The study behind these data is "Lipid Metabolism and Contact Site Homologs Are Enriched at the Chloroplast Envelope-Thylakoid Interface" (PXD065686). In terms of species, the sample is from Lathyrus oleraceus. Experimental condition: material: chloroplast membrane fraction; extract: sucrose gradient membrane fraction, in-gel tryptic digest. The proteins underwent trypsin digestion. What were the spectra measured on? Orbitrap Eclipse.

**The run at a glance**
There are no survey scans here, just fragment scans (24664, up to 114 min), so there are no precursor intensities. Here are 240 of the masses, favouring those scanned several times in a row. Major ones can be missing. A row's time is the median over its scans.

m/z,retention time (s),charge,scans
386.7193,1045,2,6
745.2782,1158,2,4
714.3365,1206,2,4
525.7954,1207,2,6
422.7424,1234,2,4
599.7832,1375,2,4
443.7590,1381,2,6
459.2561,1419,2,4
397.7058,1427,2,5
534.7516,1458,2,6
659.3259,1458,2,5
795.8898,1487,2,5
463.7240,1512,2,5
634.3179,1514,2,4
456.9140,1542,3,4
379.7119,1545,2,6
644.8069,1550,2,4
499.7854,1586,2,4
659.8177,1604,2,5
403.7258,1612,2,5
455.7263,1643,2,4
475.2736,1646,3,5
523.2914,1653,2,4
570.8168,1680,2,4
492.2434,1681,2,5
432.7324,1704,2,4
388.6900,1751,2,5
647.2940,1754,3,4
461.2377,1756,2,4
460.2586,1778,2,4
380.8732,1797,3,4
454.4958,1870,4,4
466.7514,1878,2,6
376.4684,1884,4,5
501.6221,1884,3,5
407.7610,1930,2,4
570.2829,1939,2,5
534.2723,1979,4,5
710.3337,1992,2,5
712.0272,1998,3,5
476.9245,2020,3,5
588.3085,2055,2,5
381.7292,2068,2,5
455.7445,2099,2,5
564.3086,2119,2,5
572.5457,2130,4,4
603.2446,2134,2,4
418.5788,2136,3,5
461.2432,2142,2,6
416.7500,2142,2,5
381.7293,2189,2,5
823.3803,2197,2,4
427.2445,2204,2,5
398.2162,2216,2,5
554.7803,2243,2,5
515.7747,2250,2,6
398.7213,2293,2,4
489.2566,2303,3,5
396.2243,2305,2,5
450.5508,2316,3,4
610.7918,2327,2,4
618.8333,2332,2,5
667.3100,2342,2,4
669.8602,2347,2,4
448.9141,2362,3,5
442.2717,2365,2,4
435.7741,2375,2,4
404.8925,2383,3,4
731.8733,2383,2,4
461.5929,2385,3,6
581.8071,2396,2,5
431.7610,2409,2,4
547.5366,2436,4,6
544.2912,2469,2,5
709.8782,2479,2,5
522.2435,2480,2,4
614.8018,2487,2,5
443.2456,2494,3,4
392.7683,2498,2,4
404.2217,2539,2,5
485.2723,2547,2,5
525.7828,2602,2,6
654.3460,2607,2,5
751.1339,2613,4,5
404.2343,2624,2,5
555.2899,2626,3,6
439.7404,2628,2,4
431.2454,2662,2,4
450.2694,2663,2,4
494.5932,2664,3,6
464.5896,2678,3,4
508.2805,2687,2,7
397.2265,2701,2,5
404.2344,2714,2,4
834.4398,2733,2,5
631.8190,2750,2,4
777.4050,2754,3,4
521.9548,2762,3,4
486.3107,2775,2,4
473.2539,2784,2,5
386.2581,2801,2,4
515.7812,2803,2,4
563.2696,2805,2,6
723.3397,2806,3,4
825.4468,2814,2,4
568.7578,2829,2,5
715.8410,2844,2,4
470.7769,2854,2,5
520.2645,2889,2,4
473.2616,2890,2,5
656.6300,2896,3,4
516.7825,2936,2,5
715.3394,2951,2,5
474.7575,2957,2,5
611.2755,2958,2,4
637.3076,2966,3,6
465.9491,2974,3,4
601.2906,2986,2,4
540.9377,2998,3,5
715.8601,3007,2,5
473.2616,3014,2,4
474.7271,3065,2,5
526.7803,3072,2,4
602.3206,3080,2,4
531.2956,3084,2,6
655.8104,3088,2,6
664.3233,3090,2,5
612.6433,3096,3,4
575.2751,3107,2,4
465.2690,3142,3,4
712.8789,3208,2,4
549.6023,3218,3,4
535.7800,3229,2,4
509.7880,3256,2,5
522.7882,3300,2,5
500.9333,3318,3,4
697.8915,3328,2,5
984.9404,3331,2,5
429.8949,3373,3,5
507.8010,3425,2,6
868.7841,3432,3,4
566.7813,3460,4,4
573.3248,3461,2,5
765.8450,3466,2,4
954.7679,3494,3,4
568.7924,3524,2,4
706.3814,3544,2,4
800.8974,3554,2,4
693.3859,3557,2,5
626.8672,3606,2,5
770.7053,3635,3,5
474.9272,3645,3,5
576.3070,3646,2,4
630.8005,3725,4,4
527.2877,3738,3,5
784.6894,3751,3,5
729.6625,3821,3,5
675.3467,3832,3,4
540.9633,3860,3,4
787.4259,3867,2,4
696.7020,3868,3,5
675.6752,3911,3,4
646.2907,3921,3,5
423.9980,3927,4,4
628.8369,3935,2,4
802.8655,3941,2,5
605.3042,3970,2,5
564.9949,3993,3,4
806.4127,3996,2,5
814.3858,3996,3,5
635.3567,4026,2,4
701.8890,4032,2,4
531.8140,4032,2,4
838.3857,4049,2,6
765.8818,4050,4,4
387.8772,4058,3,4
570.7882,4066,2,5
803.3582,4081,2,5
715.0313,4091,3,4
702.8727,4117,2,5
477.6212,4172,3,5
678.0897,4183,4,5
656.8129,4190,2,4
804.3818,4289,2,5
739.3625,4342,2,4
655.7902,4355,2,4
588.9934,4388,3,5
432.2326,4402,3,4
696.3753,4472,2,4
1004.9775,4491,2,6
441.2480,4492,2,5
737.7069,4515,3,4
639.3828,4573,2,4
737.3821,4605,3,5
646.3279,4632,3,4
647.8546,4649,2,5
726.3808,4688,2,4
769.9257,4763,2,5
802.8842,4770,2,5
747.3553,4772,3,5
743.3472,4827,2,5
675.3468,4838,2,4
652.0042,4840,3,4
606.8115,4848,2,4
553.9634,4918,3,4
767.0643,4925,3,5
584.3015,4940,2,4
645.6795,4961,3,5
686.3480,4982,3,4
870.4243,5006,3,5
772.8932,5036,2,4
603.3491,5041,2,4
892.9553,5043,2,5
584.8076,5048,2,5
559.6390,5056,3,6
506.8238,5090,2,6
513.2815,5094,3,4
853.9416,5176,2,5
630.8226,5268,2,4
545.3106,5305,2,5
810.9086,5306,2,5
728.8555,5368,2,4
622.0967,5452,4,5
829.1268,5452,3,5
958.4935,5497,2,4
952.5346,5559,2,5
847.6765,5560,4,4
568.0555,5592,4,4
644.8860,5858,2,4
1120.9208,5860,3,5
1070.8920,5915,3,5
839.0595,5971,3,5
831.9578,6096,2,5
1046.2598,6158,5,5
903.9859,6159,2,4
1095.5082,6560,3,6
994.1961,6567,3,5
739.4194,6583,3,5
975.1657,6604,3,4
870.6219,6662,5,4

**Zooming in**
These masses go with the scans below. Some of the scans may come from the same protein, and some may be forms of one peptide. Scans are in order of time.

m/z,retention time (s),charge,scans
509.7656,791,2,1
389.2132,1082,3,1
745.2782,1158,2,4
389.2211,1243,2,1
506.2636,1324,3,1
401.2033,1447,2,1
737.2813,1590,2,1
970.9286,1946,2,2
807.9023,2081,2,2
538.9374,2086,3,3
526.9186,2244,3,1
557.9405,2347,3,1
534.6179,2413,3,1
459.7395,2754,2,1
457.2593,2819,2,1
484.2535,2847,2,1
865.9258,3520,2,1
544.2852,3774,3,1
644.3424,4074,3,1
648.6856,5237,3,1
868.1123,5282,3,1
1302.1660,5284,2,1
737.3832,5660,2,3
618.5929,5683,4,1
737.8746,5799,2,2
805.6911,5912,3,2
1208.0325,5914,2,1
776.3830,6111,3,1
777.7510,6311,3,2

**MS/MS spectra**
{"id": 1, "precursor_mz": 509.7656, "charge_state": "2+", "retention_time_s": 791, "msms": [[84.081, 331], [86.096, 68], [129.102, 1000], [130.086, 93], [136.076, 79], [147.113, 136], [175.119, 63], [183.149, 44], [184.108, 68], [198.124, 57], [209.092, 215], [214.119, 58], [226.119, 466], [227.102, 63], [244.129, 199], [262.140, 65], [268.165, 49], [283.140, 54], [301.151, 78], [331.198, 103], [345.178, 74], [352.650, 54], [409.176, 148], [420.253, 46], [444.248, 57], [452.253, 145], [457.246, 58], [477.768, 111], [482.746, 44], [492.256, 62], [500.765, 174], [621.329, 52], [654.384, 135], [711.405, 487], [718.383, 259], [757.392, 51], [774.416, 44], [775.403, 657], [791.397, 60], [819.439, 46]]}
Possible peptides:
  DKGPIVM(ox)N(deam)K (confidence 0.99)
Source protein: Armadillo-like repeats domain-containing protein (KIW84_063209, A0A9D4W7Y8)
Peak assignments: 84.08 (immonium K-NH3) | 86.10 (immonium L/I) | 129.10 (y1-H2O) | 130.09 (y1-NH3) | 147.11 (y1) | 226.12 (b2-H2O) | 227.10 (b2-NH3) | 244.13 (b2) | 262.14 (y2) | 268.17 (internal GPI) | 283.14 (b3-H2O) | 301.15 (b3) | 345.18 (y3-CH4SO) | 409.18 (y3) | 420.25 (y8-CH4SO^2+) | 444.25 (y4-CH4SO) | 452.25 (y8^2+) | 457.25 (internal PIVM(ox)) | 477.77 (parent-CH4SO^2+) | 500.77 (parent-H2O^2+) | 621.33 (y5) | 654.38 (y6-CH4SO) | 711.41 (y7-CH4SO) | 718.38 (y6) | 757.39 (b7) | 775.40 (y7)

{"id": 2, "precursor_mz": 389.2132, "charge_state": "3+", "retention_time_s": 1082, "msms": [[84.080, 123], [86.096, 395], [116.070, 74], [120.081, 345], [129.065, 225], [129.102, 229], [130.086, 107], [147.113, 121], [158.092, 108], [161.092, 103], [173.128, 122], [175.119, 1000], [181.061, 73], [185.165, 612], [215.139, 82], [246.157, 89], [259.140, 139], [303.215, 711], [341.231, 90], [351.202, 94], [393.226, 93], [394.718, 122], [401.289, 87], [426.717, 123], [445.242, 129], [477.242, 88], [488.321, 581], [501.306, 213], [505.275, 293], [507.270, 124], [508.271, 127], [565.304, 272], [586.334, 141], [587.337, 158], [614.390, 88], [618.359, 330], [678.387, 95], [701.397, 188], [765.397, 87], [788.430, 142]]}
Possible peptides:
  LVTSM(ox)LSDKR (confidence 0.99)
Source protein: 1-aminocyclopropane-1-carboxylate synthase (KIW84_013156, A0A9D5GXL2)
Peak assignments: 84.08 (immonium K-NH3) | 86.10 (immonium L/I) | 158.09 (y1-NH3) | 175.12 (y1) | 185.17 (a2) | 303.22 (y2) | 394.72 (y7-CH4SO^2+) | 426.72 (y7^2+) | 445.24 (y8-CH4SO^2+) | 477.24 (y8^2+) | 505.28 (y4) | 618.36 (y5) | 701.40 (y6-CH4SO) | 765.40 (y6) | 788.43 (y7-CH4SO)
Probably co-isolated: RLATSGANFAR (3+, m/z 388.55): 246.16 (y2) | 341.23 (b3) | 393.23 (y3) | 507.27 (y4) | 586.33 (b6)

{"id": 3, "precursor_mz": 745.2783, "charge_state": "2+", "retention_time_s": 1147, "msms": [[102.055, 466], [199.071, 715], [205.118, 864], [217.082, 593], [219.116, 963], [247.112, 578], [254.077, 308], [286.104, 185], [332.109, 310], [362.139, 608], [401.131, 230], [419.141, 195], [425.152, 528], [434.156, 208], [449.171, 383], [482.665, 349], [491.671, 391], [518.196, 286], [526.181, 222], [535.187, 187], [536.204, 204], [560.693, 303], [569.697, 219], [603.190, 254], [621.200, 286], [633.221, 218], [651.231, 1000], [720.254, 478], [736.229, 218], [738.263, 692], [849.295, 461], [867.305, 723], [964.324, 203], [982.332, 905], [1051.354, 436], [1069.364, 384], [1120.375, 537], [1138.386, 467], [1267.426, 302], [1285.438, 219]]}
Possible peptides:
  M(ox)VDSSDSEDSSEVS (confidence 0.99)
Source protein: Armadillo-like repeats domain-containing protein (KIW84_063209, A0A9D4W7Y8)
Peak assignments: 102.06 (immonium E) | 199.07 (internal SE-H2O) | 205.12 (y2) | 217.08 (internal SE) | 219.12 (a2) | 247.11 (b2) | 332.11 (internal DSE) | 362.14 (b3) | 419.14 (internal SDSE) | 449.17 (b4) | 518.20 (b5-H2O) | 536.20 (b5) | 633.22 (b6-H2O) | 651.23 (b6) | 720.25 (b7-H2O) | 738.26 (b7) | 849.30 (b8-H2O) | 867.31 (b8) | 964.32 (b9-H2O) | 982.33 (b9) | 1051.35 (b10-H2O) | 1069.36 (b10) | 1138.39 (b11-H2O) | 1267.43 (b12-H2O) | 1285.44 (b12)

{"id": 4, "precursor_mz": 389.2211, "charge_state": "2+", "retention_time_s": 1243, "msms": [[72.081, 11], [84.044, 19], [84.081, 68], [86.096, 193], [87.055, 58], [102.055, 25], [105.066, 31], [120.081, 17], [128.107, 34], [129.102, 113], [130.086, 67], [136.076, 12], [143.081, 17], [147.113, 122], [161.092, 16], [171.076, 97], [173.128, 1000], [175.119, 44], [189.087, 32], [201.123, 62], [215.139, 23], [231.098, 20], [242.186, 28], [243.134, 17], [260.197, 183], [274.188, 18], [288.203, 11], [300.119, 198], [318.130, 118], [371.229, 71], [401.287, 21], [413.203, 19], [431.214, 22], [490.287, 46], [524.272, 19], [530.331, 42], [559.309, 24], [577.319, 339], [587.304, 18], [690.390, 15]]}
Possible peptides:
  SLSTELK (confidence 0.90)
Source protein: glucose-6-phosphate 1-epimerase (KIW84_024598, A0A9D4YKK9)
Peak assignments: 84.04 (immonium E-H2O) | 84.08 (immonium K-NH3) | 86.10 (immonium L/I) | 102.06 (immonium E) | 129.10 (y1-H2O) | 130.09 (y1-NH3) | 147.11 (y1) | 161.09 (internal ST-CO) | 171.08 (internal ST-H2O) | 173.13 (a2) | 189.09 (internal ST) | 201.12 (b2) | 215.14 (internal EL-CO) | 231.10 (internal TE) | 242.19 (y2-H2O) | 243.13 (internal EL) | 260.20 (y2) | 300.12 (internal STE-H2O) | 318.13 (internal STE) | 371.23 (y3-H2O) | 431.21 (internal LSTE) | 490.29 (y4) | 559.31 (y5-H2O) | 577.32 (y5)

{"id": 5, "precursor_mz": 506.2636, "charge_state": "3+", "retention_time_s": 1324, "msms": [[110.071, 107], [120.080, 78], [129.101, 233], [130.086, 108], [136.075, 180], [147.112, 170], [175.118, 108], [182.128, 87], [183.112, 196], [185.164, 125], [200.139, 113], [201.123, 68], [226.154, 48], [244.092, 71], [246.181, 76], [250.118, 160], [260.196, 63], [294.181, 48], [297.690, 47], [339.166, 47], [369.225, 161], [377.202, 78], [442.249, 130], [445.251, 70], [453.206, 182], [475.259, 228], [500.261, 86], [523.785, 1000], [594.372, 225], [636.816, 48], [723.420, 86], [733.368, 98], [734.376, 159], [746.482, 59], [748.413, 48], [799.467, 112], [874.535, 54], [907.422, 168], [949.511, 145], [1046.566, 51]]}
Possible peptides:
  QVQDPPEEPKPPR (confidence 0.99)
Source protein: rRNA methyltransferase YlbH (KIW84_011972, A0A9D5BGG0)
Peak assignments: 175.12 (y1) | 200.14 (a2) | 226.15 (internal PK) | 244.09 (internal QD) | 297.69 (y5^2+) | 339.17 (b3-NH3) | 369.23 (y3) | 453.21 (b4-H2O) | 475.26 (y8^2+) | 500.26 (parent-H2O^3+) | 523.79 (y9^2+) | 594.37 (y5) | 636.82 (y11-NH3^2+) | 723.42 (y6) | 949.51 (y8) | 1046.57 (y9)

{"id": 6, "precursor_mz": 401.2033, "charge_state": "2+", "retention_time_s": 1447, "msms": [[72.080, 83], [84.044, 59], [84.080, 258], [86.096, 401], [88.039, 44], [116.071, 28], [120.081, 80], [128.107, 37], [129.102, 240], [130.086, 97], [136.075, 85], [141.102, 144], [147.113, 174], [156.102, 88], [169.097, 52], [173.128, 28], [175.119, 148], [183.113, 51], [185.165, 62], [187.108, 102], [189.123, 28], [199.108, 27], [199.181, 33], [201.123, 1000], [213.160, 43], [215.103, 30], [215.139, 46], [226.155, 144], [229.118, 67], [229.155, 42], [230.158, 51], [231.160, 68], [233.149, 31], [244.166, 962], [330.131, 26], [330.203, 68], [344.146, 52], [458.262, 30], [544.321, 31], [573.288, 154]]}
Possible peptides:
  DIDVDPK (confidence 0.95)
Source protein: Cellulose synthase-like protein H1 (KIW84_075467, A0A9D4VV08)
Peak assignments: 72.08 (immonium V) | 84.08 (immonium K-NH3) | 86.10 (immonium L/I) | 88.04 (a1) | 129.10 (y1-H2O) | 130.09 (y1-NH3) | 147.11 (y1) | 187.11 (internal DV-CO) | 201.12 (a2) | 215.10 (internal DV) | 226.16 (y2-H2O) | 229.12 (b2) | 244.17 (y2) | 330.13 (internal DVD) | 344.15 (b3) | 458.26 (y4) | 573.29 (y5)

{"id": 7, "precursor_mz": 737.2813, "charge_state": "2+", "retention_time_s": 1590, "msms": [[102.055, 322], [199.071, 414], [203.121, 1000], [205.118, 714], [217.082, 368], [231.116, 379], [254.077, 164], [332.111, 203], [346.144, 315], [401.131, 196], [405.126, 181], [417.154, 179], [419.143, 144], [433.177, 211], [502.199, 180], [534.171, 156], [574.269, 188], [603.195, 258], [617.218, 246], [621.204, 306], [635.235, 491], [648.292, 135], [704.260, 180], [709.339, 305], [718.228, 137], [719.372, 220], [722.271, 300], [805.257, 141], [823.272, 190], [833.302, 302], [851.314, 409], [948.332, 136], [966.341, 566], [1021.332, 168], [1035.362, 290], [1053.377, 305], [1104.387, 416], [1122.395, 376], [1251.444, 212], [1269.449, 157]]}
Relative to scan 3, this peptide measures about 15.99 Da lighter. Recurring here: scan 3's y2. Shifted by that mass: scan 3's b2 to 231.12, b3 to 346.14, b4 to 433.18, b6 to 635.24, b7 to 722.27.
Possible peptides:
  MVDSSDSEDSSEVS (confidence 0.99)
Source protein: Armadillo-like repeats domain-containing protein (KIW84_063209, A0A9D4W7Y8)
Peak assignments: 102.06 (immonium E) | 199.07 (internal SE-H2O) | 203.12 (a2) | 205.12 (y2) | 217.08 (internal SE) | 231.12 (b2) | 332.11 (internal DSE) | 346.14 (b3) | 405.13 (internal DSSD) | 419.14 (internal SDSE) | 433.18 (b4) | 502.20 (b5-H2O) | 617.22 (b6-H2O) | 635.24 (b6) | 704.26 (b7-H2O) | 722.27 (b7) | 833.30 (b8-H2O) | 851.31 (b8) | 948.33 (b9-H2O) | 966.34 (b9) | 1035.36 (b10-H2O) | 1053.38 (b10) | 1122.40 (b11-H2O) | 1251.44 (b12-H2O) | 1269.45 (b12)

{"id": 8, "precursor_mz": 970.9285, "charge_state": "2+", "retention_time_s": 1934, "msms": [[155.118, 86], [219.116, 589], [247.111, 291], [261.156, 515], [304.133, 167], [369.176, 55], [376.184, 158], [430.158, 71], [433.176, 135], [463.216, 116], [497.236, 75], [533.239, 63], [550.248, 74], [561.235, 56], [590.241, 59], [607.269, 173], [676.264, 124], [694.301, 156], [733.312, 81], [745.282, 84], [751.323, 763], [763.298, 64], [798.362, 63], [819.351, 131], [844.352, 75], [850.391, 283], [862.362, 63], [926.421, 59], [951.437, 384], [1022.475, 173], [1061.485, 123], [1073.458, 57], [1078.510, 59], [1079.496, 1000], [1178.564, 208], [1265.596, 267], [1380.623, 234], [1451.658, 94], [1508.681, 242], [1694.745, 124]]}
Possible peptides: not identified

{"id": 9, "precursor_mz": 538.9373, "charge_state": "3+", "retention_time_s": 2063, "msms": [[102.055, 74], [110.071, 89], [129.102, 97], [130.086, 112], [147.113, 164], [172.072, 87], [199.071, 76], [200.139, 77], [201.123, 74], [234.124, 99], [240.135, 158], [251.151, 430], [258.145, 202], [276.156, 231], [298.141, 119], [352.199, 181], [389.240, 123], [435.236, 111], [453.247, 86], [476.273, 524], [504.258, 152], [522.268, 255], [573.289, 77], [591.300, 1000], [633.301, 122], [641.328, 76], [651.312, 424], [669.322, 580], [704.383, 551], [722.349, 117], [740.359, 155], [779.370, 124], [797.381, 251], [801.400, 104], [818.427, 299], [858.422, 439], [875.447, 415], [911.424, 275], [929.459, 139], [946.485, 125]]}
Possible peptides:
  LHTTSEAGNLDSLEK (confidence 0.99)
Source protein: Armadillo-like repeats domain-containing protein (KIW84_063209, A0A9D4W7Y8)
Peak assignments: 102.06 (immonium E) | 110.07 (immonium H) | 129.10 (y1-H2O) | 130.09 (y1-NH3) | 147.11 (y1) | 172.07 (internal GN) | 201.12 (internal SL) | 251.15 (b2) | 258.15 (y2-H2O) | 276.16 (y2) | 352.20 (b3) | 389.24 (y3) | 435.24 (b4-H2O) | 453.25 (b4) | 476.27 (y4) | 522.27 (b5-H2O) | 573.29 (y5-H2O) | 591.30 (y5) | 641.33 (a6) | 651.31 (b6-H2O) | 669.32 (b6) | 704.38 (y6) | 722.35 (b7-H2O) | 740.36 (b7) | 779.37 (b8-H2O) | 797.38 (b8) | 801.40 (y7-NH3) | 818.43 (y7) | 858.42 (y8-NH3) | 875.45 (y8) | 911.42 (b9) | 929.46 (y9-NH3) | 946.49 (y9)

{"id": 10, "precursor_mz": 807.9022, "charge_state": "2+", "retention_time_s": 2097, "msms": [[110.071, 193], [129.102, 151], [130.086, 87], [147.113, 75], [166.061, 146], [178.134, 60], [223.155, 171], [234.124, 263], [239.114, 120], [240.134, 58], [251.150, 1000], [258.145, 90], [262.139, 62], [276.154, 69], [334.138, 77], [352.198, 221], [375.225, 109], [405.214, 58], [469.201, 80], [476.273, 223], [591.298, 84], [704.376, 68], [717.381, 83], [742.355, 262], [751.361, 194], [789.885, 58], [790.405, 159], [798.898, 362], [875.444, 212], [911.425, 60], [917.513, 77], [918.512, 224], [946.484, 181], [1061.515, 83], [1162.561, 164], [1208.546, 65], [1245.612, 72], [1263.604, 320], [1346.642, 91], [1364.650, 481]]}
Same neutral mass as scan 9, in a different charge state. The peaks in common include that scan's b9, y1, y2, y4, y5, y6, y8 and y9.
Possible peptides:
  LHTTSEAGNLDSLEK (confidence 0.99)
Source protein: Armadillo-like repeats domain-containing protein (KIW84_063209, A0A9D4W7Y8)
Peak assignments: 110.07 (immonium H) | 129.10 (y1-H2O) | 130.09 (y1-NH3) | 147.11 (y1) | 223.16 (a2) | 239.11 (internal HT) | 251.15 (b2) | 258.15 (y2-H2O) | 276.15 (y2) | 352.20 (b3) | 476.27 (y4) | 591.30 (y5) | 704.38 (y6) | 742.36 (y14-H2O^2+) | 751.36 (y14^2+) | 798.90 (parent-H2O^2+) | 875.44 (y8) | 911.43 (b9) | 946.48 (y9) | 1162.56 (y11) | 1208.55 (b12-H2O) | 1263.60 (y12) | 1346.64 (y13-H2O) | 1364.65 (y13)

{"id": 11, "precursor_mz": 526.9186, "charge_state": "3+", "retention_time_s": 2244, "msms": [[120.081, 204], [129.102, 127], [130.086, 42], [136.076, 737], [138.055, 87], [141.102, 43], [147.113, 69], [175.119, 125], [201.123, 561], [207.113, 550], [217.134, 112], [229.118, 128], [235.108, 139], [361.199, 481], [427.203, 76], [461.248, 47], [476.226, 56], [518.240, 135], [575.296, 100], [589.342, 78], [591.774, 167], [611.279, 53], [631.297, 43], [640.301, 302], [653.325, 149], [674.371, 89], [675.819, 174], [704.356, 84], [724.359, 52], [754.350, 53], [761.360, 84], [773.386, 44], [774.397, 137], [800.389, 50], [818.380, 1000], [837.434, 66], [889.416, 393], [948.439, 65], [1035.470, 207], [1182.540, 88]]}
Possible peptides:
  DIAPFSEDDKNATR (confidence 0.99)
Source protein: Cellulose synthase-like protein H1 (KIW84_075467, A0A9D4VV08)
Peak assignments: 120.08 (immonium F) | 175.12 (y1) | 201.12 (a2) | 229.12 (b2) | 427.20 (y11^3+) | 461.25 (y4) | 518.24 (y9^2+) | 589.34 (y5) | 591.77 (y10^2+) | 640.30 (y11^2+) | 675.82 (y12^2+) | 948.44 (y8) | 1035.47 (y9) | 1182.54 (y10)
Probably co-isolated: YAGGEVDWR (2+, m/z 526.74): 235.11 (b2) | 361.20 (y2) | 476.23 (y3) | 575.30 (y4) | 761.36 (y6) | 818.38 (y7) | 889.42 (y8)

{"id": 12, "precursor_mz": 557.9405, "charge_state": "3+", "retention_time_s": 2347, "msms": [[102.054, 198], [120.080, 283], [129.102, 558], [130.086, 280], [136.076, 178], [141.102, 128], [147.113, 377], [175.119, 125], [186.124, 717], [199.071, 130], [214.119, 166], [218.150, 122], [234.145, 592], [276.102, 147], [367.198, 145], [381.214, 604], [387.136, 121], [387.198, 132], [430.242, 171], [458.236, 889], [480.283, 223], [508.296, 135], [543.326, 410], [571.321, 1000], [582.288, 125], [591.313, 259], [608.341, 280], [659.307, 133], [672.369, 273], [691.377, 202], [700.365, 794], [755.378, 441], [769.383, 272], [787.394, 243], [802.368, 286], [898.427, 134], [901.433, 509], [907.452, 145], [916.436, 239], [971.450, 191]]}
Possible peptides: no confident match

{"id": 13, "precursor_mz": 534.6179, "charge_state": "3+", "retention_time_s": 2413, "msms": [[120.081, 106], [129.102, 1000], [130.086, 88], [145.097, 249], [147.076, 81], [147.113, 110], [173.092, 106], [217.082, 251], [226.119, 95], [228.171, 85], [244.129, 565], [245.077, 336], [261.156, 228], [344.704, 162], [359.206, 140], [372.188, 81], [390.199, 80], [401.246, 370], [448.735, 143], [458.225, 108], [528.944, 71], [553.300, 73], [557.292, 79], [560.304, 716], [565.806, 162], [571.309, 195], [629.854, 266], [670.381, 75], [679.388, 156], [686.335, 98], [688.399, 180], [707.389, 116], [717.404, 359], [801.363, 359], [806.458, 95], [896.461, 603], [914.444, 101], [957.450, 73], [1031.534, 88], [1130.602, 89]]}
Possible peptides:
  DEVKVDDLKGIENK (confidence 0.99)
Source protein: Armadillo-like repeats domain-containing protein (KIW84_063209, A0A9D4W7Y8)
Peak assignments: 129.10 (y1-H2O) | 130.09 (y1-NH3) | 147.11 (y1) | 217.08 (a2) | 228.17 (internal VK) | 244.13 (y2-NH3) | 245.08 (b2) | 261.16 (y2) | 344.70 (y6^2+) | 372.19 (y3-H2O) | 390.20 (y3) | 401.25 (y7^2+) | 458.23 (internal KVDD) | 528.94 (parent-NH3^3+) | 553.30 (b5-H2O) | 557.29 (y10-NH3^2+) | 560.30 (y5) | 565.81 (y10^2+) | 571.31 (b5) | 629.85 (y11^2+) | 679.39 (y12^2+) | 686.34 (b6) | 688.40 (y6) | 801.36 (b7) | 914.44 (b8) | 1031.53 (y9) | 1130.60 (y10)

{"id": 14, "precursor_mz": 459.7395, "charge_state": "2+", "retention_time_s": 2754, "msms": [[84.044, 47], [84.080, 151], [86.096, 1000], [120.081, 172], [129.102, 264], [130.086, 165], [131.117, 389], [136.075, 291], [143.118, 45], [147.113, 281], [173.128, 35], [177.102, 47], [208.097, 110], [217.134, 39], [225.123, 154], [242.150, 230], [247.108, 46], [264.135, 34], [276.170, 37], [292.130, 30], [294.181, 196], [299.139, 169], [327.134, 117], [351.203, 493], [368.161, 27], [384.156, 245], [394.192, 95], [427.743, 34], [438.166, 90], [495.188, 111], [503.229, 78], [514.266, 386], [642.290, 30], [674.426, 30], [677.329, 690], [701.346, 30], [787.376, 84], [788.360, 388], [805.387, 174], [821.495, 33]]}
Possible peptides:
  LQYYGFK (confidence 0.99)
Source protein: Preprotein translocase subunit scy2 (KIW84_032227, A0A9D5AWC1)
Peak assignments: 84.04 (immonium Q-NH3) | 84.08 (immonium K-NH3) | 86.10 (immonium L/I) | 120.08 (immonium F) | 129.10 (y1-H2O) | 130.09 (y1-NH3) | 136.08 (immonium Y) | 147.11 (y1) | 225.12 (b2-NH3) | 242.15 (b2) | 264.14 (internal QY-CO) | 276.17 (y2-H2O) | 292.13 (internal QY) | 294.18 (y2) | 299.14 (internal YY-CO) | 327.13 (internal YY) | 351.20 (y3) | 368.16 (internal YGF) | 384.16 (internal YYG) | 514.27 (y4) | 677.33 (y5) | 788.36 (y6-NH3) | 805.39 (y6)

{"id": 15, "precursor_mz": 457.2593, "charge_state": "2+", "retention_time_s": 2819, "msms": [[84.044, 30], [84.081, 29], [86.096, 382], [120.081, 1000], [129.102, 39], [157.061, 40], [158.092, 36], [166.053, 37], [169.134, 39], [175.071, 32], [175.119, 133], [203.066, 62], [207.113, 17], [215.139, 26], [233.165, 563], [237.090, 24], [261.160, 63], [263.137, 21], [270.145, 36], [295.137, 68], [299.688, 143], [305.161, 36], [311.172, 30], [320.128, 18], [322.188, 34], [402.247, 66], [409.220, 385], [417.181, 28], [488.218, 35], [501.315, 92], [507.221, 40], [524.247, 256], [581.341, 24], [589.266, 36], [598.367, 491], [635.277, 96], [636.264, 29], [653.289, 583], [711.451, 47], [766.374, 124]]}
Possible peptides:
  SDLPVNLR (confidence 0.99)
Source protein: Coenzyme Q-binding protein COQ10 START domain-containing protein (KIW84_071213, A0A9D4VIV4)
Peak assignments: 86.10 (immonium L/I) | 158.09 (y1-NH3) | 175.07 (a2) | 175.12 (y1) | 203.07 (b2) | 299.69 (y5^2+) | 311.17 (internal PVN) | 402.25 (y3) | 501.32 (y4) | 581.34 (y5-NH3) | 598.37 (y5) | 711.45 (y6)

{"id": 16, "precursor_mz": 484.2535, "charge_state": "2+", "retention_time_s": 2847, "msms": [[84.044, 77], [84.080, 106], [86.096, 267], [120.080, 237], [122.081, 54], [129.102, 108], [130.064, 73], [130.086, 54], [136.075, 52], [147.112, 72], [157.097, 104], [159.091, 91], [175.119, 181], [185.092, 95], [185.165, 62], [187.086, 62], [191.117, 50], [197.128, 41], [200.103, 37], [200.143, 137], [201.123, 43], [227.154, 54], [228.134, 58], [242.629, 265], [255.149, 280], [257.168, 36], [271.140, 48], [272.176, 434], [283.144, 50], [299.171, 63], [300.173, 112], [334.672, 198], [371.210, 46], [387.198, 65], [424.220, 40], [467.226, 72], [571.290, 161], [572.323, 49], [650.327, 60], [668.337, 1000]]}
Possible peptides:
  WLPSPPDR (confidence 0.99)
Source protein: Uncharacterized protein (KIW84_058005, A0A9D4X4T1)
Peak assignments: 86.10 (immonium L/I) | 157.10 (internal PS-CO) | 159.09 (immonium W) | 175.12 (y1) | 185.09 (internal PS) | 242.63 (y4^2+) | 272.18 (a2) | 300.17 (b2) | 334.67 (y6^2+) | 387.20 (y3) | 467.23 (y4-NH3) | 650.33 (y6-H2O) | 668.34 (y6)

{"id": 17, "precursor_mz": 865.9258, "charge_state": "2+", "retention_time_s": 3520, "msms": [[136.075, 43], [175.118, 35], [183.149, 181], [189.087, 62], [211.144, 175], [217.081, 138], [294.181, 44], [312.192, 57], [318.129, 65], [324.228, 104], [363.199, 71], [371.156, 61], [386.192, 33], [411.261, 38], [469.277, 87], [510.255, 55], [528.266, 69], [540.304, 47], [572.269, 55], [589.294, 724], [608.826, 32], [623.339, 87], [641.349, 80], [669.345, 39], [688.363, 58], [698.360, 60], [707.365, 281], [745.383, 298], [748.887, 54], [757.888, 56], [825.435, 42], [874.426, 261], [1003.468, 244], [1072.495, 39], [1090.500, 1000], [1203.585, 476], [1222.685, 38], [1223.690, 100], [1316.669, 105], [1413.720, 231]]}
Possible peptides:
  SETPLLSEEGVPESTR (confidence 0.99)
Source protein: Preprotein translocase subunit scy2 (KIW84_032227, A0A9D5AWC1)
Peak assignments: 175.12 (y1) | 183.15 (internal PL-CO) | 189.09 (a2) | 211.14 (internal PL) | 217.08 (b2) | 294.18 (internal TPL-H2O) | 312.19 (internal TPL) | 318.13 (b3) | 324.23 (internal PLL) | 363.20 (y3) | 411.26 (internal PLLS) | 510.26 (b5-H2O) | 528.27 (b5) | 540.30 (internal PLLSE) | 572.27 (y5-NH3) | 589.29 (y5) | 623.34 (b6-H2O) | 641.35 (b6) | 669.35 (internal PLLSEE) | 688.36 (y6) | 698.36 (y13-H2O^2+) | 707.37 (y13^2+) | 745.38 (y7) | 748.89 (y14-H2O^2+) | 757.89 (y14^2+) | 874.43 (y8) | 1003.47 (y9) | 1072.50 (y10-H2O) | 1090.50 (y10) | 1203.59 (y11) | 1316.67 (y12) | 1413.72 (y13)

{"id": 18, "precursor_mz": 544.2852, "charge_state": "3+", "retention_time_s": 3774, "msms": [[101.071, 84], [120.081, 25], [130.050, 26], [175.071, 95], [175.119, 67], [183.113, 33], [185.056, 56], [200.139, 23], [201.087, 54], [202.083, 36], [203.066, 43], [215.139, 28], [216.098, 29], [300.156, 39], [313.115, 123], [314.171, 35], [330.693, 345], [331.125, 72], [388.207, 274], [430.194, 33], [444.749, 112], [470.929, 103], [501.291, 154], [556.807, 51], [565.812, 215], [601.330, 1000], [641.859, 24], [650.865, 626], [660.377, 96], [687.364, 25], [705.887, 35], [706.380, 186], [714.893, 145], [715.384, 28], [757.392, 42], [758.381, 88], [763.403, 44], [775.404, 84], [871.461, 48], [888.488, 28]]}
Possible peptides:
  DSQVAEILN(deam)EISRR (confidence 0.99)
Source protein: Armadillo-like repeats domain-containing protein (KIW84_063209, A0A9D4W7Y8)
Peak assignments: 101.07 (immonium Q) | 175.07 (a2) | 175.12 (y1) | 185.06 (b2-H2O) | 201.09 (internal AE) | 203.07 (b2) | 216.10 (internal SQ) | 300.16 (internal VAE) | 313.12 (b3-H2O) | 314.17 (internal AEI) | 330.69 (y5^2+) | 331.13 (b3) | 388.21 (y6^2+) | 430.19 (b4) | 444.75 (y7^2+) | 501.29 (y8^2+) | 556.81 (y9-H2O^2+) | 565.81 (y9^2+) | 601.33 (y10^2+) | 641.86 (y11-H2O^2+) | 650.87 (y11^2+) | 660.38 (y5) | 705.89 (y12-H2O^2+) | 706.38 (y12-NH3^2+) | 714.89 (y12^2+) | 757.39 (y6-H2O) | 758.38 (y6-NH3) | 775.40 (y6) | 871.46 (y7-NH3) | 888.49 (y7)

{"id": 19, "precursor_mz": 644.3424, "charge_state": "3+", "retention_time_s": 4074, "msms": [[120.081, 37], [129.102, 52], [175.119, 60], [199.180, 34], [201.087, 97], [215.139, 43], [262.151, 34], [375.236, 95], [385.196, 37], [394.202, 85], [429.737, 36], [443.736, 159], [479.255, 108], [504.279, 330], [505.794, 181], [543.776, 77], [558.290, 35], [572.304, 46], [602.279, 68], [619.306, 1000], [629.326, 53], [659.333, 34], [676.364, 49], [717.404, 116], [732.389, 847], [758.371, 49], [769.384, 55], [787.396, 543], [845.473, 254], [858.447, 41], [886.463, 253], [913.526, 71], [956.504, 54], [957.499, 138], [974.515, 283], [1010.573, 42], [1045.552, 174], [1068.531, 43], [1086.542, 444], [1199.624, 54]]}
Possible peptides:
  ASGLKDSQVAEILN(deam)EISR (confidence 0.99)
Source protein: Armadillo-like repeats domain-containing protein (KIW84_063209, A0A9D4W7Y8)
Peak assignments: 175.12 (y1) | 201.09 (internal AE) | 262.15 (y2) | 375.24 (y3) | 385.20 (b8-H2O^2+) | 394.20 (b8^2+) | 443.74 (b9^2+) | 479.26 (b10^2+) | 504.28 (y4) | 543.78 (b11^2+) | 572.30 (b6) | 602.28 (y5-NH3) | 619.31 (y5) | 659.33 (b7) | 732.39 (y6) | 769.38 (b8-H2O) | 787.40 (b8) | 845.47 (y7) | 886.46 (b9) | 956.50 (y8-H2O) | 957.50 (b10) | 974.52 (y8) | 1045.55 (y9) | 1068.53 (b11-H2O) | 1086.54 (b11) | 1199.62 (b12)

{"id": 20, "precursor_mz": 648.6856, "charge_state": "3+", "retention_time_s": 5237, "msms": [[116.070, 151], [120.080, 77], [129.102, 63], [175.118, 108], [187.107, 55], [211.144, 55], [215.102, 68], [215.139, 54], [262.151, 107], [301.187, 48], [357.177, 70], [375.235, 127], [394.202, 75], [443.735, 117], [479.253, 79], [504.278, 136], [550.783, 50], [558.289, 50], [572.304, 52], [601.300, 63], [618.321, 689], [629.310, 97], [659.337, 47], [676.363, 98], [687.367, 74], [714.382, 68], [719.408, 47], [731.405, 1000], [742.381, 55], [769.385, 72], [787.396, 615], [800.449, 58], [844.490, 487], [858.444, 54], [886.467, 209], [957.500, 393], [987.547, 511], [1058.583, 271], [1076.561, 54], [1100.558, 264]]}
Possible peptides:
  ASALKDSQVAEILNEISR (confidence 0.90)
Source protein: a variant or close relative of Armadillo-like repeats domain-containing protein (KIW84_063209, A0A9D4W7Y8)
Peak assignments: 175.12 (y1) | 262.15 (y2) | 357.18 (internal LNE) | 375.24 (y3) | 504.28 (y4) | 550.78 (b11^2+) | 601.30 (y5-NH3) | 618.32 (y5) | 714.38 (y6-NH3) | 731.41 (y6) | 844.49 (y7) | 1100.56 (b11)

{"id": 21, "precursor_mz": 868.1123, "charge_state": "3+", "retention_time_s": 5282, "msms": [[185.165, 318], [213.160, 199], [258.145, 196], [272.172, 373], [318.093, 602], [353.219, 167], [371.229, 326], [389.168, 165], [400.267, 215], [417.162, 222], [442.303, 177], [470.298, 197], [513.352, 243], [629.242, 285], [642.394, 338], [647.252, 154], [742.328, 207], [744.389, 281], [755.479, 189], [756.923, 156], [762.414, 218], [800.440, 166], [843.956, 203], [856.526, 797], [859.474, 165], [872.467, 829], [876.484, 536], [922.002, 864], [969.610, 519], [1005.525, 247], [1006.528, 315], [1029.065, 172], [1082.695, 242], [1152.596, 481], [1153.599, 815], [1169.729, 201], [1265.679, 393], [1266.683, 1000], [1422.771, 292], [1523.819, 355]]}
Possible peptides:
  SDDVETIVGSSGGDNSLITLELKPR (confidence 0.99)
Source protein: Preprotein translocase subunit scy2 (KIW84_032227, A0A9D5AWC1)
Peak assignments: 185.17 (internal IV-CO) | 213.16 (internal IV) | 272.17 (y2) | 318.09 (b3) | 353.22 (internal ELK-H2O) | 371.23 (internal ELK) | 389.17 (a4) | 400.27 (y3) | 417.16 (b4) | 513.35 (y4) | 629.24 (b6-H2O) | 642.39 (y5) | 647.25 (b6) | 742.33 (b7-H2O) | 755.48 (y6) | 756.92 (y14^2+) | 762.41 (y22^3+) | 800.44 (y15^2+) | 843.96 (y16^2+) | 856.53 (y7) | 872.47 (y17^2+) | 922.00 (y18^2+) | 969.61 (y8) | 1029.07 (y20^2+) | 1082.70 (y9) | 1169.73 (y10)

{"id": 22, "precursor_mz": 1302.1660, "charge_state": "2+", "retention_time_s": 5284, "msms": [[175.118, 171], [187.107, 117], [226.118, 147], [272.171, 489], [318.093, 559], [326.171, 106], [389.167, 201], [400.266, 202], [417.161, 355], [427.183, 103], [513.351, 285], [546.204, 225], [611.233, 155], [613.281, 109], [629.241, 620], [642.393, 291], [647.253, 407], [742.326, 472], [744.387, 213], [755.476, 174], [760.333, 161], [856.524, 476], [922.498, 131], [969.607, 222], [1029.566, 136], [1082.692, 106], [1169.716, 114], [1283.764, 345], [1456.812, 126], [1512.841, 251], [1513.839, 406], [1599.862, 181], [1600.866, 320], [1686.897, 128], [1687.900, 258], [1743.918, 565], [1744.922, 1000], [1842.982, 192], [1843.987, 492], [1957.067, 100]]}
Possible peptides:
  SDDVETIVGSSGGDNSLITLELKPR picked at isotope +1 (confidence 0.99)
Source protein: Preprotein translocase subunit scy2 (KIW84_032227, A0A9D5AWC1)
Peak assignments: 175.12 (y1) | 272.17 (y2) | 318.09 (b3) | 389.17 (a4) | 400.27 (y3) | 417.16 (b4) | 513.35 (y4) | 546.20 (b5) | 629.24 (b6-H2O) | 642.39 (y5) | 647.25 (b6) | 742.33 (b7-H2O) | 755.48 (y6) | 760.33 (b7) | 856.52 (y7) | 969.61 (y8) | 1082.69 (y9) | 1169.72 (y10) | 1283.76 (y11) | 1512.84 (y14) | 1513.84 (y14 M+1) | 1599.86 (y15) | 1600.87 (y15 M+1) | 1686.90 (y16) | 1687.90 (y16 M+1) | 1743.92 (y17) | 1744.92 (y17 M+1) | 1842.98 (y18) | 1843.99 (y18 M+1)

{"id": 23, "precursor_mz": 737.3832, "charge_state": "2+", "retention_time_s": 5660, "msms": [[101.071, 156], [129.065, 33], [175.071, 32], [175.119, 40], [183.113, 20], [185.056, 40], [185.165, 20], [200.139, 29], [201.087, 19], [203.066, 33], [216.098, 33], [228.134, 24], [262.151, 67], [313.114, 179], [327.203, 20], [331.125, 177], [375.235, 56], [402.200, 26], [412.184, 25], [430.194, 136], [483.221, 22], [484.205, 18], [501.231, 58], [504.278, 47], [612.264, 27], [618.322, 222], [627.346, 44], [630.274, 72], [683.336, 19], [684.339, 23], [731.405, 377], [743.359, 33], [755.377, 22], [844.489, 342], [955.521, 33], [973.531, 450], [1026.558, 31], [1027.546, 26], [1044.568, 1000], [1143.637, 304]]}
Against scan 20, the neutral mass is about 470.28 Da lighter. Recurring here: that scan's y1, y2, y3, y4, y5, y6 and y7. Shifted by that mass: that scan's b11 to 630.27 (b6 here).
Possible peptides:
  DSQVAEILNEISR (confidence 0.99)
Source protein: Armadillo-like repeats domain-containing protein (KIW84_063209, A0A9D4W7Y8)
Peak assignments: 101.07 (immonium Q) | 175.07 (a2) | 175.12 (y1) | 185.06 (b2-H2O) | 200.14 (internal QV-CO) | 201.09 (internal AE) | 203.07 (b2) | 216.10 (internal SQ) | 228.13 (internal QV) | 262.15 (y2) | 313.11 (b3-H2O) | 331.13 (b3) | 375.24 (y3) | 402.20 (a4) | 412.18 (b4-H2O) | 430.19 (b4) | 483.22 (b5-H2O) | 484.21 (b5-NH3) | 501.23 (b5) | 504.28 (y4) | 612.26 (b6-H2O) | 618.32 (y5) | 627.35 (y11-H2O^2+) | 630.27 (b6) | 731.41 (y6) | 743.36 (b7) | 844.49 (y7) | 955.52 (y8-H2O) | 973.53 (y8) | 1026.56 (y9-H2O) | 1027.55 (y9-NH3) | 1044.57 (y9) | 1143.64 (y10)

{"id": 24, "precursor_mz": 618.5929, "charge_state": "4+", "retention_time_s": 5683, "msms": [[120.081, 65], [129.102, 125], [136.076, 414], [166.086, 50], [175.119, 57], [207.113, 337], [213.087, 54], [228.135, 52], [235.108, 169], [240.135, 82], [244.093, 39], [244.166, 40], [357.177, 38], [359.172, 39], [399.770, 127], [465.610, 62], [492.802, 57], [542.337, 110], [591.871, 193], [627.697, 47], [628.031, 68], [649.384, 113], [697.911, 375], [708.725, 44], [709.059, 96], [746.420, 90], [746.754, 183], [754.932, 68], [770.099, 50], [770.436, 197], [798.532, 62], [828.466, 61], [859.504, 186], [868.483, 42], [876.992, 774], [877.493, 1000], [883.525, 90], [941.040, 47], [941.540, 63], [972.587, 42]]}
Possible peptides:
  YALNEKPFNPDVVADLIQLRR (confidence 0.99)
Source protein: Armadillo-like repeats domain-containing protein (KIW84_063209, A0A9D4W7Y8)
Peak assignments: 120.08 (immonium F) | 136.08 (immonium Y) | 175.12 (y1) | 207.11 (a2) | 213.09 (internal PD) | 228.14 (internal LN) | 235.11 (b2) | 244.09 (internal NE) | 357.18 (internal LNE) | 359.17 (internal PFN) | 399.77 (y6^2+) | 465.61 (y12^3+) | 492.80 (y8^2+) | 542.34 (y9^2+) | 591.87 (y10^2+) | 627.70 (y16^3+) | 628.03 (y16^3+ M+1) | 649.38 (y11^2+) | 697.91 (y12^2+) | 708.73 (y18^3+) | 709.06 (y18^3+ M+1) | 746.42 (y19^3+) | 746.75 (y19^3+ M+1) | 754.93 (y13^2+) | 770.10 (y20^3+) | 798.53 (y6) | 828.47 (y14^2+) | 868.48 (y15-NH3^2+) | 876.99 (y15^2+) | 877.49 (y15^2+ M+1) | 941.04 (y16^2+) | 941.54 (y16^2+ M+1)

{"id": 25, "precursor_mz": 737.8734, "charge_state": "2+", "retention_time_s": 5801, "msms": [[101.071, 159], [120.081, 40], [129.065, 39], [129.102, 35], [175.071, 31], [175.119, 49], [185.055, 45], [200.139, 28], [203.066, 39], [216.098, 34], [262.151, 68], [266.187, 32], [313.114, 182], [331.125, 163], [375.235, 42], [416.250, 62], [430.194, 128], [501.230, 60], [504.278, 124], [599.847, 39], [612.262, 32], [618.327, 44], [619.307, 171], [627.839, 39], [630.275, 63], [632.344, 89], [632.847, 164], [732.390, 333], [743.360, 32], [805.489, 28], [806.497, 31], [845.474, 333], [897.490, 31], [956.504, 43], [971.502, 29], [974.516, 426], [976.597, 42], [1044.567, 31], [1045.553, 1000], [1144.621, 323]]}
Relative to scan 23, this peptide measures about 0.98 Da heavier. The peaks in common include that scan's b4, b5, b6, b7, y1, y2, y3 and y4. Moved by the same mass: scan 23's y5 to 619.31, y6 to 732.39, y7 to 845.47, y8 to 974.52, y9 to 1045.55.
Possible peptides:
  DSQVAEILN(deam)EISR (confidence 0.99)
Source protein: Armadillo-like repeats domain-containing protein (KIW84_063209, A0A9D4W7Y8)
Peak assignments: 101.07 (immonium Q) | 175.07 (a2) | 175.12 (y1) | 185.06 (b2-H2O) | 203.07 (b2) | 216.10 (internal SQ) | 262.15 (y2) | 313.11 (b3-H2O) | 331.13 (b3) | 375.24 (y3) | 430.19 (b4) | 501.23 (b5) | 504.28 (y4) | 612.26 (b6-H2O) | 619.31 (y5) | 627.84 (y11-H2O^2+) | 630.28 (b6) | 732.39 (y6) | 743.36 (b7) | 845.47 (y7) | 956.50 (y8-H2O) | 974.52 (y8) | 1045.55 (y9) | 1144.62 (y10)

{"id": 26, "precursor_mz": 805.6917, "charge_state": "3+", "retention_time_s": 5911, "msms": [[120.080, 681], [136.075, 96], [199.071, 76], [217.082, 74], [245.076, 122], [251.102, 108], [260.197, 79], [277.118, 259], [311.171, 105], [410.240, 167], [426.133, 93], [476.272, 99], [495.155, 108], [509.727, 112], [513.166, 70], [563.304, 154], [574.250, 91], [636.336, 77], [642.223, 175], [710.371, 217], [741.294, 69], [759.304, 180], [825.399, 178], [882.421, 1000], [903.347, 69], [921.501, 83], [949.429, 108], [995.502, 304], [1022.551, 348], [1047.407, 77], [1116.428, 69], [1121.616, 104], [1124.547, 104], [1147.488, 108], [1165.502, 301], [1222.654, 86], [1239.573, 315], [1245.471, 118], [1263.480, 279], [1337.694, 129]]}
Possible peptides:
  DYM(ox)SFVSGSSVDELGDFSSELK (confidence 0.99)
Source protein: Preprotein translocase subunit scy2 (KIW84_032227, A0A9D5AWC1)
Peak assignments: 120.08 (immonium F) | 136.08 (immonium Y) | 199.07 (internal SE-H2O) | 217.08 (internal SE) | 245.08 (internal DE) | 251.10 (a2) | 260.20 (y2) | 426.13 (b3) | 476.27 (y4) | 495.16 (b4-H2O) | 513.17 (b4) | 563.30 (y5) | 642.22 (b5-H2O) | 710.37 (y6) | 741.29 (b6-H2O) | 759.30 (b6) | 825.40 (y7) | 882.42 (y8) | 903.35 (b8) | 995.50 (y9) | 1124.55 (y10) | 1239.57 (y11)

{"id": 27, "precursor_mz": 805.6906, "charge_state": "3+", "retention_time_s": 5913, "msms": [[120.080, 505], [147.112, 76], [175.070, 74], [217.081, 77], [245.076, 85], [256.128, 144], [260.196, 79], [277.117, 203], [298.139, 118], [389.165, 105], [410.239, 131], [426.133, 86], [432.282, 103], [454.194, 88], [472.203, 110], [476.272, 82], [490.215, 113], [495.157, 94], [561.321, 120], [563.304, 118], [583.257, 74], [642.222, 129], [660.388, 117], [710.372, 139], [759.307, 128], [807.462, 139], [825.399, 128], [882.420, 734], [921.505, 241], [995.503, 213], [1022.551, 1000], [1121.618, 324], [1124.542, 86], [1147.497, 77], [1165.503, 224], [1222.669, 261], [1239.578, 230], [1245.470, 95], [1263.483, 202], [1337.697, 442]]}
The same precursor as scan 26 and at about the same time. Recurring here: scan 26's y4, y5, y6, y7, y8, y9, y10 and y11.
Possible peptides:
  DYM(ox)SFVSGSSVDELGDFSSELK (confidence 0.99)
Source protein: Preprotein translocase subunit scy2 (KIW84_032227, A0A9D5AWC1)
Peak assignments: 120.08 (immonium F) | 147.11 (y1) | 260.20 (y2) | 389.17 (internal SSVD) | 426.13 (b3) | 476.27 (y4) | 495.16 (b4-H2O) | 563.30 (y5) | 642.22 (b5-H2O) | 710.37 (y6) | 759.31 (b6) | 825.40 (y7) | 882.42 (y8) | 995.50 (y9) | 1124.54 (y10) | 1239.58 (y11)

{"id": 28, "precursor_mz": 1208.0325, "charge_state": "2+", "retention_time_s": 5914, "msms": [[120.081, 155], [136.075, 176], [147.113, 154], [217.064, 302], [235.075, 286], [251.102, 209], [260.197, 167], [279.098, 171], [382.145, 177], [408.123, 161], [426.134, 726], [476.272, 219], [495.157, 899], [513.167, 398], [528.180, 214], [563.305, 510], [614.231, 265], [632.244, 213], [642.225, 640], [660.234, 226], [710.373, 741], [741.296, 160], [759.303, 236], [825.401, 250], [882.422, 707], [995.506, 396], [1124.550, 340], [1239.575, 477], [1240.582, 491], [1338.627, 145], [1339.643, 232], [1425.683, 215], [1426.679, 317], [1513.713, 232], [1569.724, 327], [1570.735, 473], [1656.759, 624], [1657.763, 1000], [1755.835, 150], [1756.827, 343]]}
Same neutral mass as scan 27, in a different charge state and at about the same time. Recurring here: that scan's y4, y5, y6, y7, y8, y9, y10 and y11.
Possible peptides:
  DYM(ox)SFVSGSSVDELGDFSSELK (confidence 0.99)
Source protein: Preprotein translocase subunit scy2 (KIW84_032227, A0A9D5AWC1)
Peak assignments: 120.08 (immonium F) | 136.08 (immonium Y) | 147.11 (y1) | 217.06 (internal M(ox)S-H2O) | 235.08 (internal M(ox)S) | 251.10 (a2) | 260.20 (y2) | 279.10 (b2) | 382.15 (internal M(ox)SF) | 408.12 (b3-H2O) | 426.13 (b3) | 476.27 (y4) | 495.16 (b4-H2O) | 513.17 (b4) | 563.31 (y5) | 632.24 (a5) | 642.23 (b5-H2O) | 660.23 (b5) | 710.37 (y6) | 741.30 (b6-H2O) | 759.30 (b6) | 825.40 (y7) | 882.42 (y8) | 995.51 (y9) | 1124.55 (y10) | 1239.58 (y11) | 1240.58 (y11 M+1) | 1425.68 (y13) | 1426.68 (y13 M+1) | 1569.72 (y15) | 1570.74 (y15 M+1) | 1656.76 (y16) | 1657.76 (y16 M+1) | 1755.84 (y17)

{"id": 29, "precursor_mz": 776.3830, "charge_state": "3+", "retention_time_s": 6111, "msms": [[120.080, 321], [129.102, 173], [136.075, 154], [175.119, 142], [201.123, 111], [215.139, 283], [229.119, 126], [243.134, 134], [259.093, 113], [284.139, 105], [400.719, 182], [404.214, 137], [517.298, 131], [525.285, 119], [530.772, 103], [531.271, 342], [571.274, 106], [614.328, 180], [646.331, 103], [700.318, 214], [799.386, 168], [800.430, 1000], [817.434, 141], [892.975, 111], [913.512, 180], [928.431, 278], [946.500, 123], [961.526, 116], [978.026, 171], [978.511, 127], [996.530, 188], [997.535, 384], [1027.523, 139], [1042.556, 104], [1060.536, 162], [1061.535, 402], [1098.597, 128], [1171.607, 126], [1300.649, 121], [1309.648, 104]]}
Possible peptides:
  QDEVVEVEVEEELPWIQEK (confidence 0.99)
Source protein: Armadillo-like repeats domain-containing protein (KIW84_063209, A0A9D4W7Y8)
Peak assignments: 129.10 (y1-H2O) | 400.72 (y6^2+) | 404.21 (y3) | 517.30 (y4) | 525.29 (internal PWIQ) | 571.27 (b5) | 700.32 (b6) | 799.39 (b7) | 800.43 (y6) | 913.51 (y7) | 928.43 (b8) | 1042.56 (y8) | 1171.61 (y9) | 1300.65 (y10)

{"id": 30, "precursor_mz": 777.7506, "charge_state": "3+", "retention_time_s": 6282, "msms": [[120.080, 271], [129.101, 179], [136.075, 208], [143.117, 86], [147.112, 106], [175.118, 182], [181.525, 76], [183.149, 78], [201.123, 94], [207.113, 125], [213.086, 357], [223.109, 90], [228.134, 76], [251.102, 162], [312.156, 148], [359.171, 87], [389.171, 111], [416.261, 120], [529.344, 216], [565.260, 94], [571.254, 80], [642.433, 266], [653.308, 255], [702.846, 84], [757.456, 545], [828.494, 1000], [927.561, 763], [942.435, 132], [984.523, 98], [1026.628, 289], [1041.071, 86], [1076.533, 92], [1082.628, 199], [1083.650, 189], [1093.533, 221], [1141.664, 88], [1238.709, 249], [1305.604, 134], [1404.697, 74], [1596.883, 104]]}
Possible peptides: no reliable match

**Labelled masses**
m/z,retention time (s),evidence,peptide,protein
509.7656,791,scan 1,DKGPIVM(ox)N(deam)K,Armadillo-like repeats domain-containing protein (A0A9D4W7Y8)
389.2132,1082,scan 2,LVTSM(ox)LSDKR,1-aminocyclopropane-1-carboxylate synthase (A0A9D5GXL2)
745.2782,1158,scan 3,M(ox)VDSSDSEDSSEVS,Armadillo-like repeats domain-containing protein (A0A9D4W7Y8)
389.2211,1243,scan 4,SLSTELK,glucose-6-phosphate 1-epimerase (A0A9D4YKK9)
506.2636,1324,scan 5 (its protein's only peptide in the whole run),QVQDPPEEPKPPR,rRNA methyltransferase YlbH (A0A9D5BGG0) (rests on one peptide)
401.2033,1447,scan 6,DIDVDPK,Cellulose synthase-like protein H1 (A0A9D4VV08)
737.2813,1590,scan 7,MVDSSDSEDSSEVS,Armadillo-like repeats domain-containing protein (A0A9D4W7Y8)
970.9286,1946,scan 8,unknown,-
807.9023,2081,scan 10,LHTTSEAGNLDSLEK,Armadillo-like repeats domain-containing protein (A0A9D4W7Y8)
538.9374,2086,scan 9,LHTTSEAGNLDSLEK,Armadillo-like repeats domain-containing protein (A0A9D4W7Y8)
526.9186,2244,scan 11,DIAPFSEDDKNATR,Cellulose synthase-like protein H1 (A0A9D4VV08)
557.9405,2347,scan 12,unknown,-
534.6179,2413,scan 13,DEVKVDDLKGIENK,Armadillo-like repeats domain-containing protein (A0A9D4W7Y8)
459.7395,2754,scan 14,LQYYGFK,Preprotein translocase subunit scy2 (A0A9D5AWC1)
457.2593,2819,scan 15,SDLPVNLR,Coenzyme Q-binding protein COQ10 START domain-containing protein (A0A9D4VIV4)
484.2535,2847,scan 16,WLPSPPDR,Uncharacterized protein (A0A9D4X4T1)
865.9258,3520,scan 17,SETPLLSEEGVPESTR,Preprotein translocase subunit scy2 (A0A9D5AWC1)
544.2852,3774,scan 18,DSQVAEILN(deam)EISRR,Armadillo-like repeats domain-containing protein (A0A9D4W7Y8)
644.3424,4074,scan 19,ASGLKDSQVAEILN(deam)EISR,Armadillo-like repeats domain-containing protein (A0A9D4W7Y8)
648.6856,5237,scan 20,ASALKDSQVAEILNEISR,a variant or close relative of Armadillo-like repeats domain-containing protein (A0A9D4W7Y8)
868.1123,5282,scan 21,SDDVETIVGSSGGDNSLITLELKPR,Preprotein translocase subunit scy2 (A0A9D5AWC1)
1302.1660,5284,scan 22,SDDVETIVGSSGGDNSLITLELKPR picked at isotope +1,Preprotein translocase subunit scy2 (A0A9D5AWC1)
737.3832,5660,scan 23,DSQVAEILNEISR,Armadillo-like repeats domain-containing protein (A0A9D4W7Y8)
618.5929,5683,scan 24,YALNEKPFNPDVVADLIQLRR,Armadillo-like repeats domain-containing protein (A0A9D4W7Y8)
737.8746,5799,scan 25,DSQVAEILN(deam)EISR,Armadillo-like repeats domain-containing protein (A0A9D4W7Y8)
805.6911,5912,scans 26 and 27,DYM(ox)SFVSGSSVDELGDFSSELK,Preprotein translocase subunit scy2 (A0A9D5AWC1)
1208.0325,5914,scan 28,DYM(ox)SFVSGSSVDELGDFSSELK,Preprotein translocase subunit scy2 (A0A9D5AWC1)
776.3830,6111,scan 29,QDEVVEVEVEEELPWIQEK,Armadillo-like repeats domain-containing protein (A0A9D4W7Y8)
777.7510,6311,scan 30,unknown,-

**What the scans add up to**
- Scans 1, 3, 7, 9, 10, 13, 18, 19, 20, 23, 24, 25 and 29: 10 peptides of Armadillo-like repeats domain-containing protein (KIW84_063209, A0A9D4W7Y8) or of its close relatives.
- Scans 6 and 11: 2 peptides of Cellulose synthase-like protein H1 (KIW84_075467, A0A9D4VV08). These scans cover residues 204-210 and 644-657 of its 753 residues.
- Scans 14, 17, 21, 22, 26, 27 and 28: 4 peptides of Preprotein translocase subunit scy2 (KIW84_032227, A0A9D5AWC1). These scans cover residues 63-103, 164-185 and 355-361 of its 555 residues.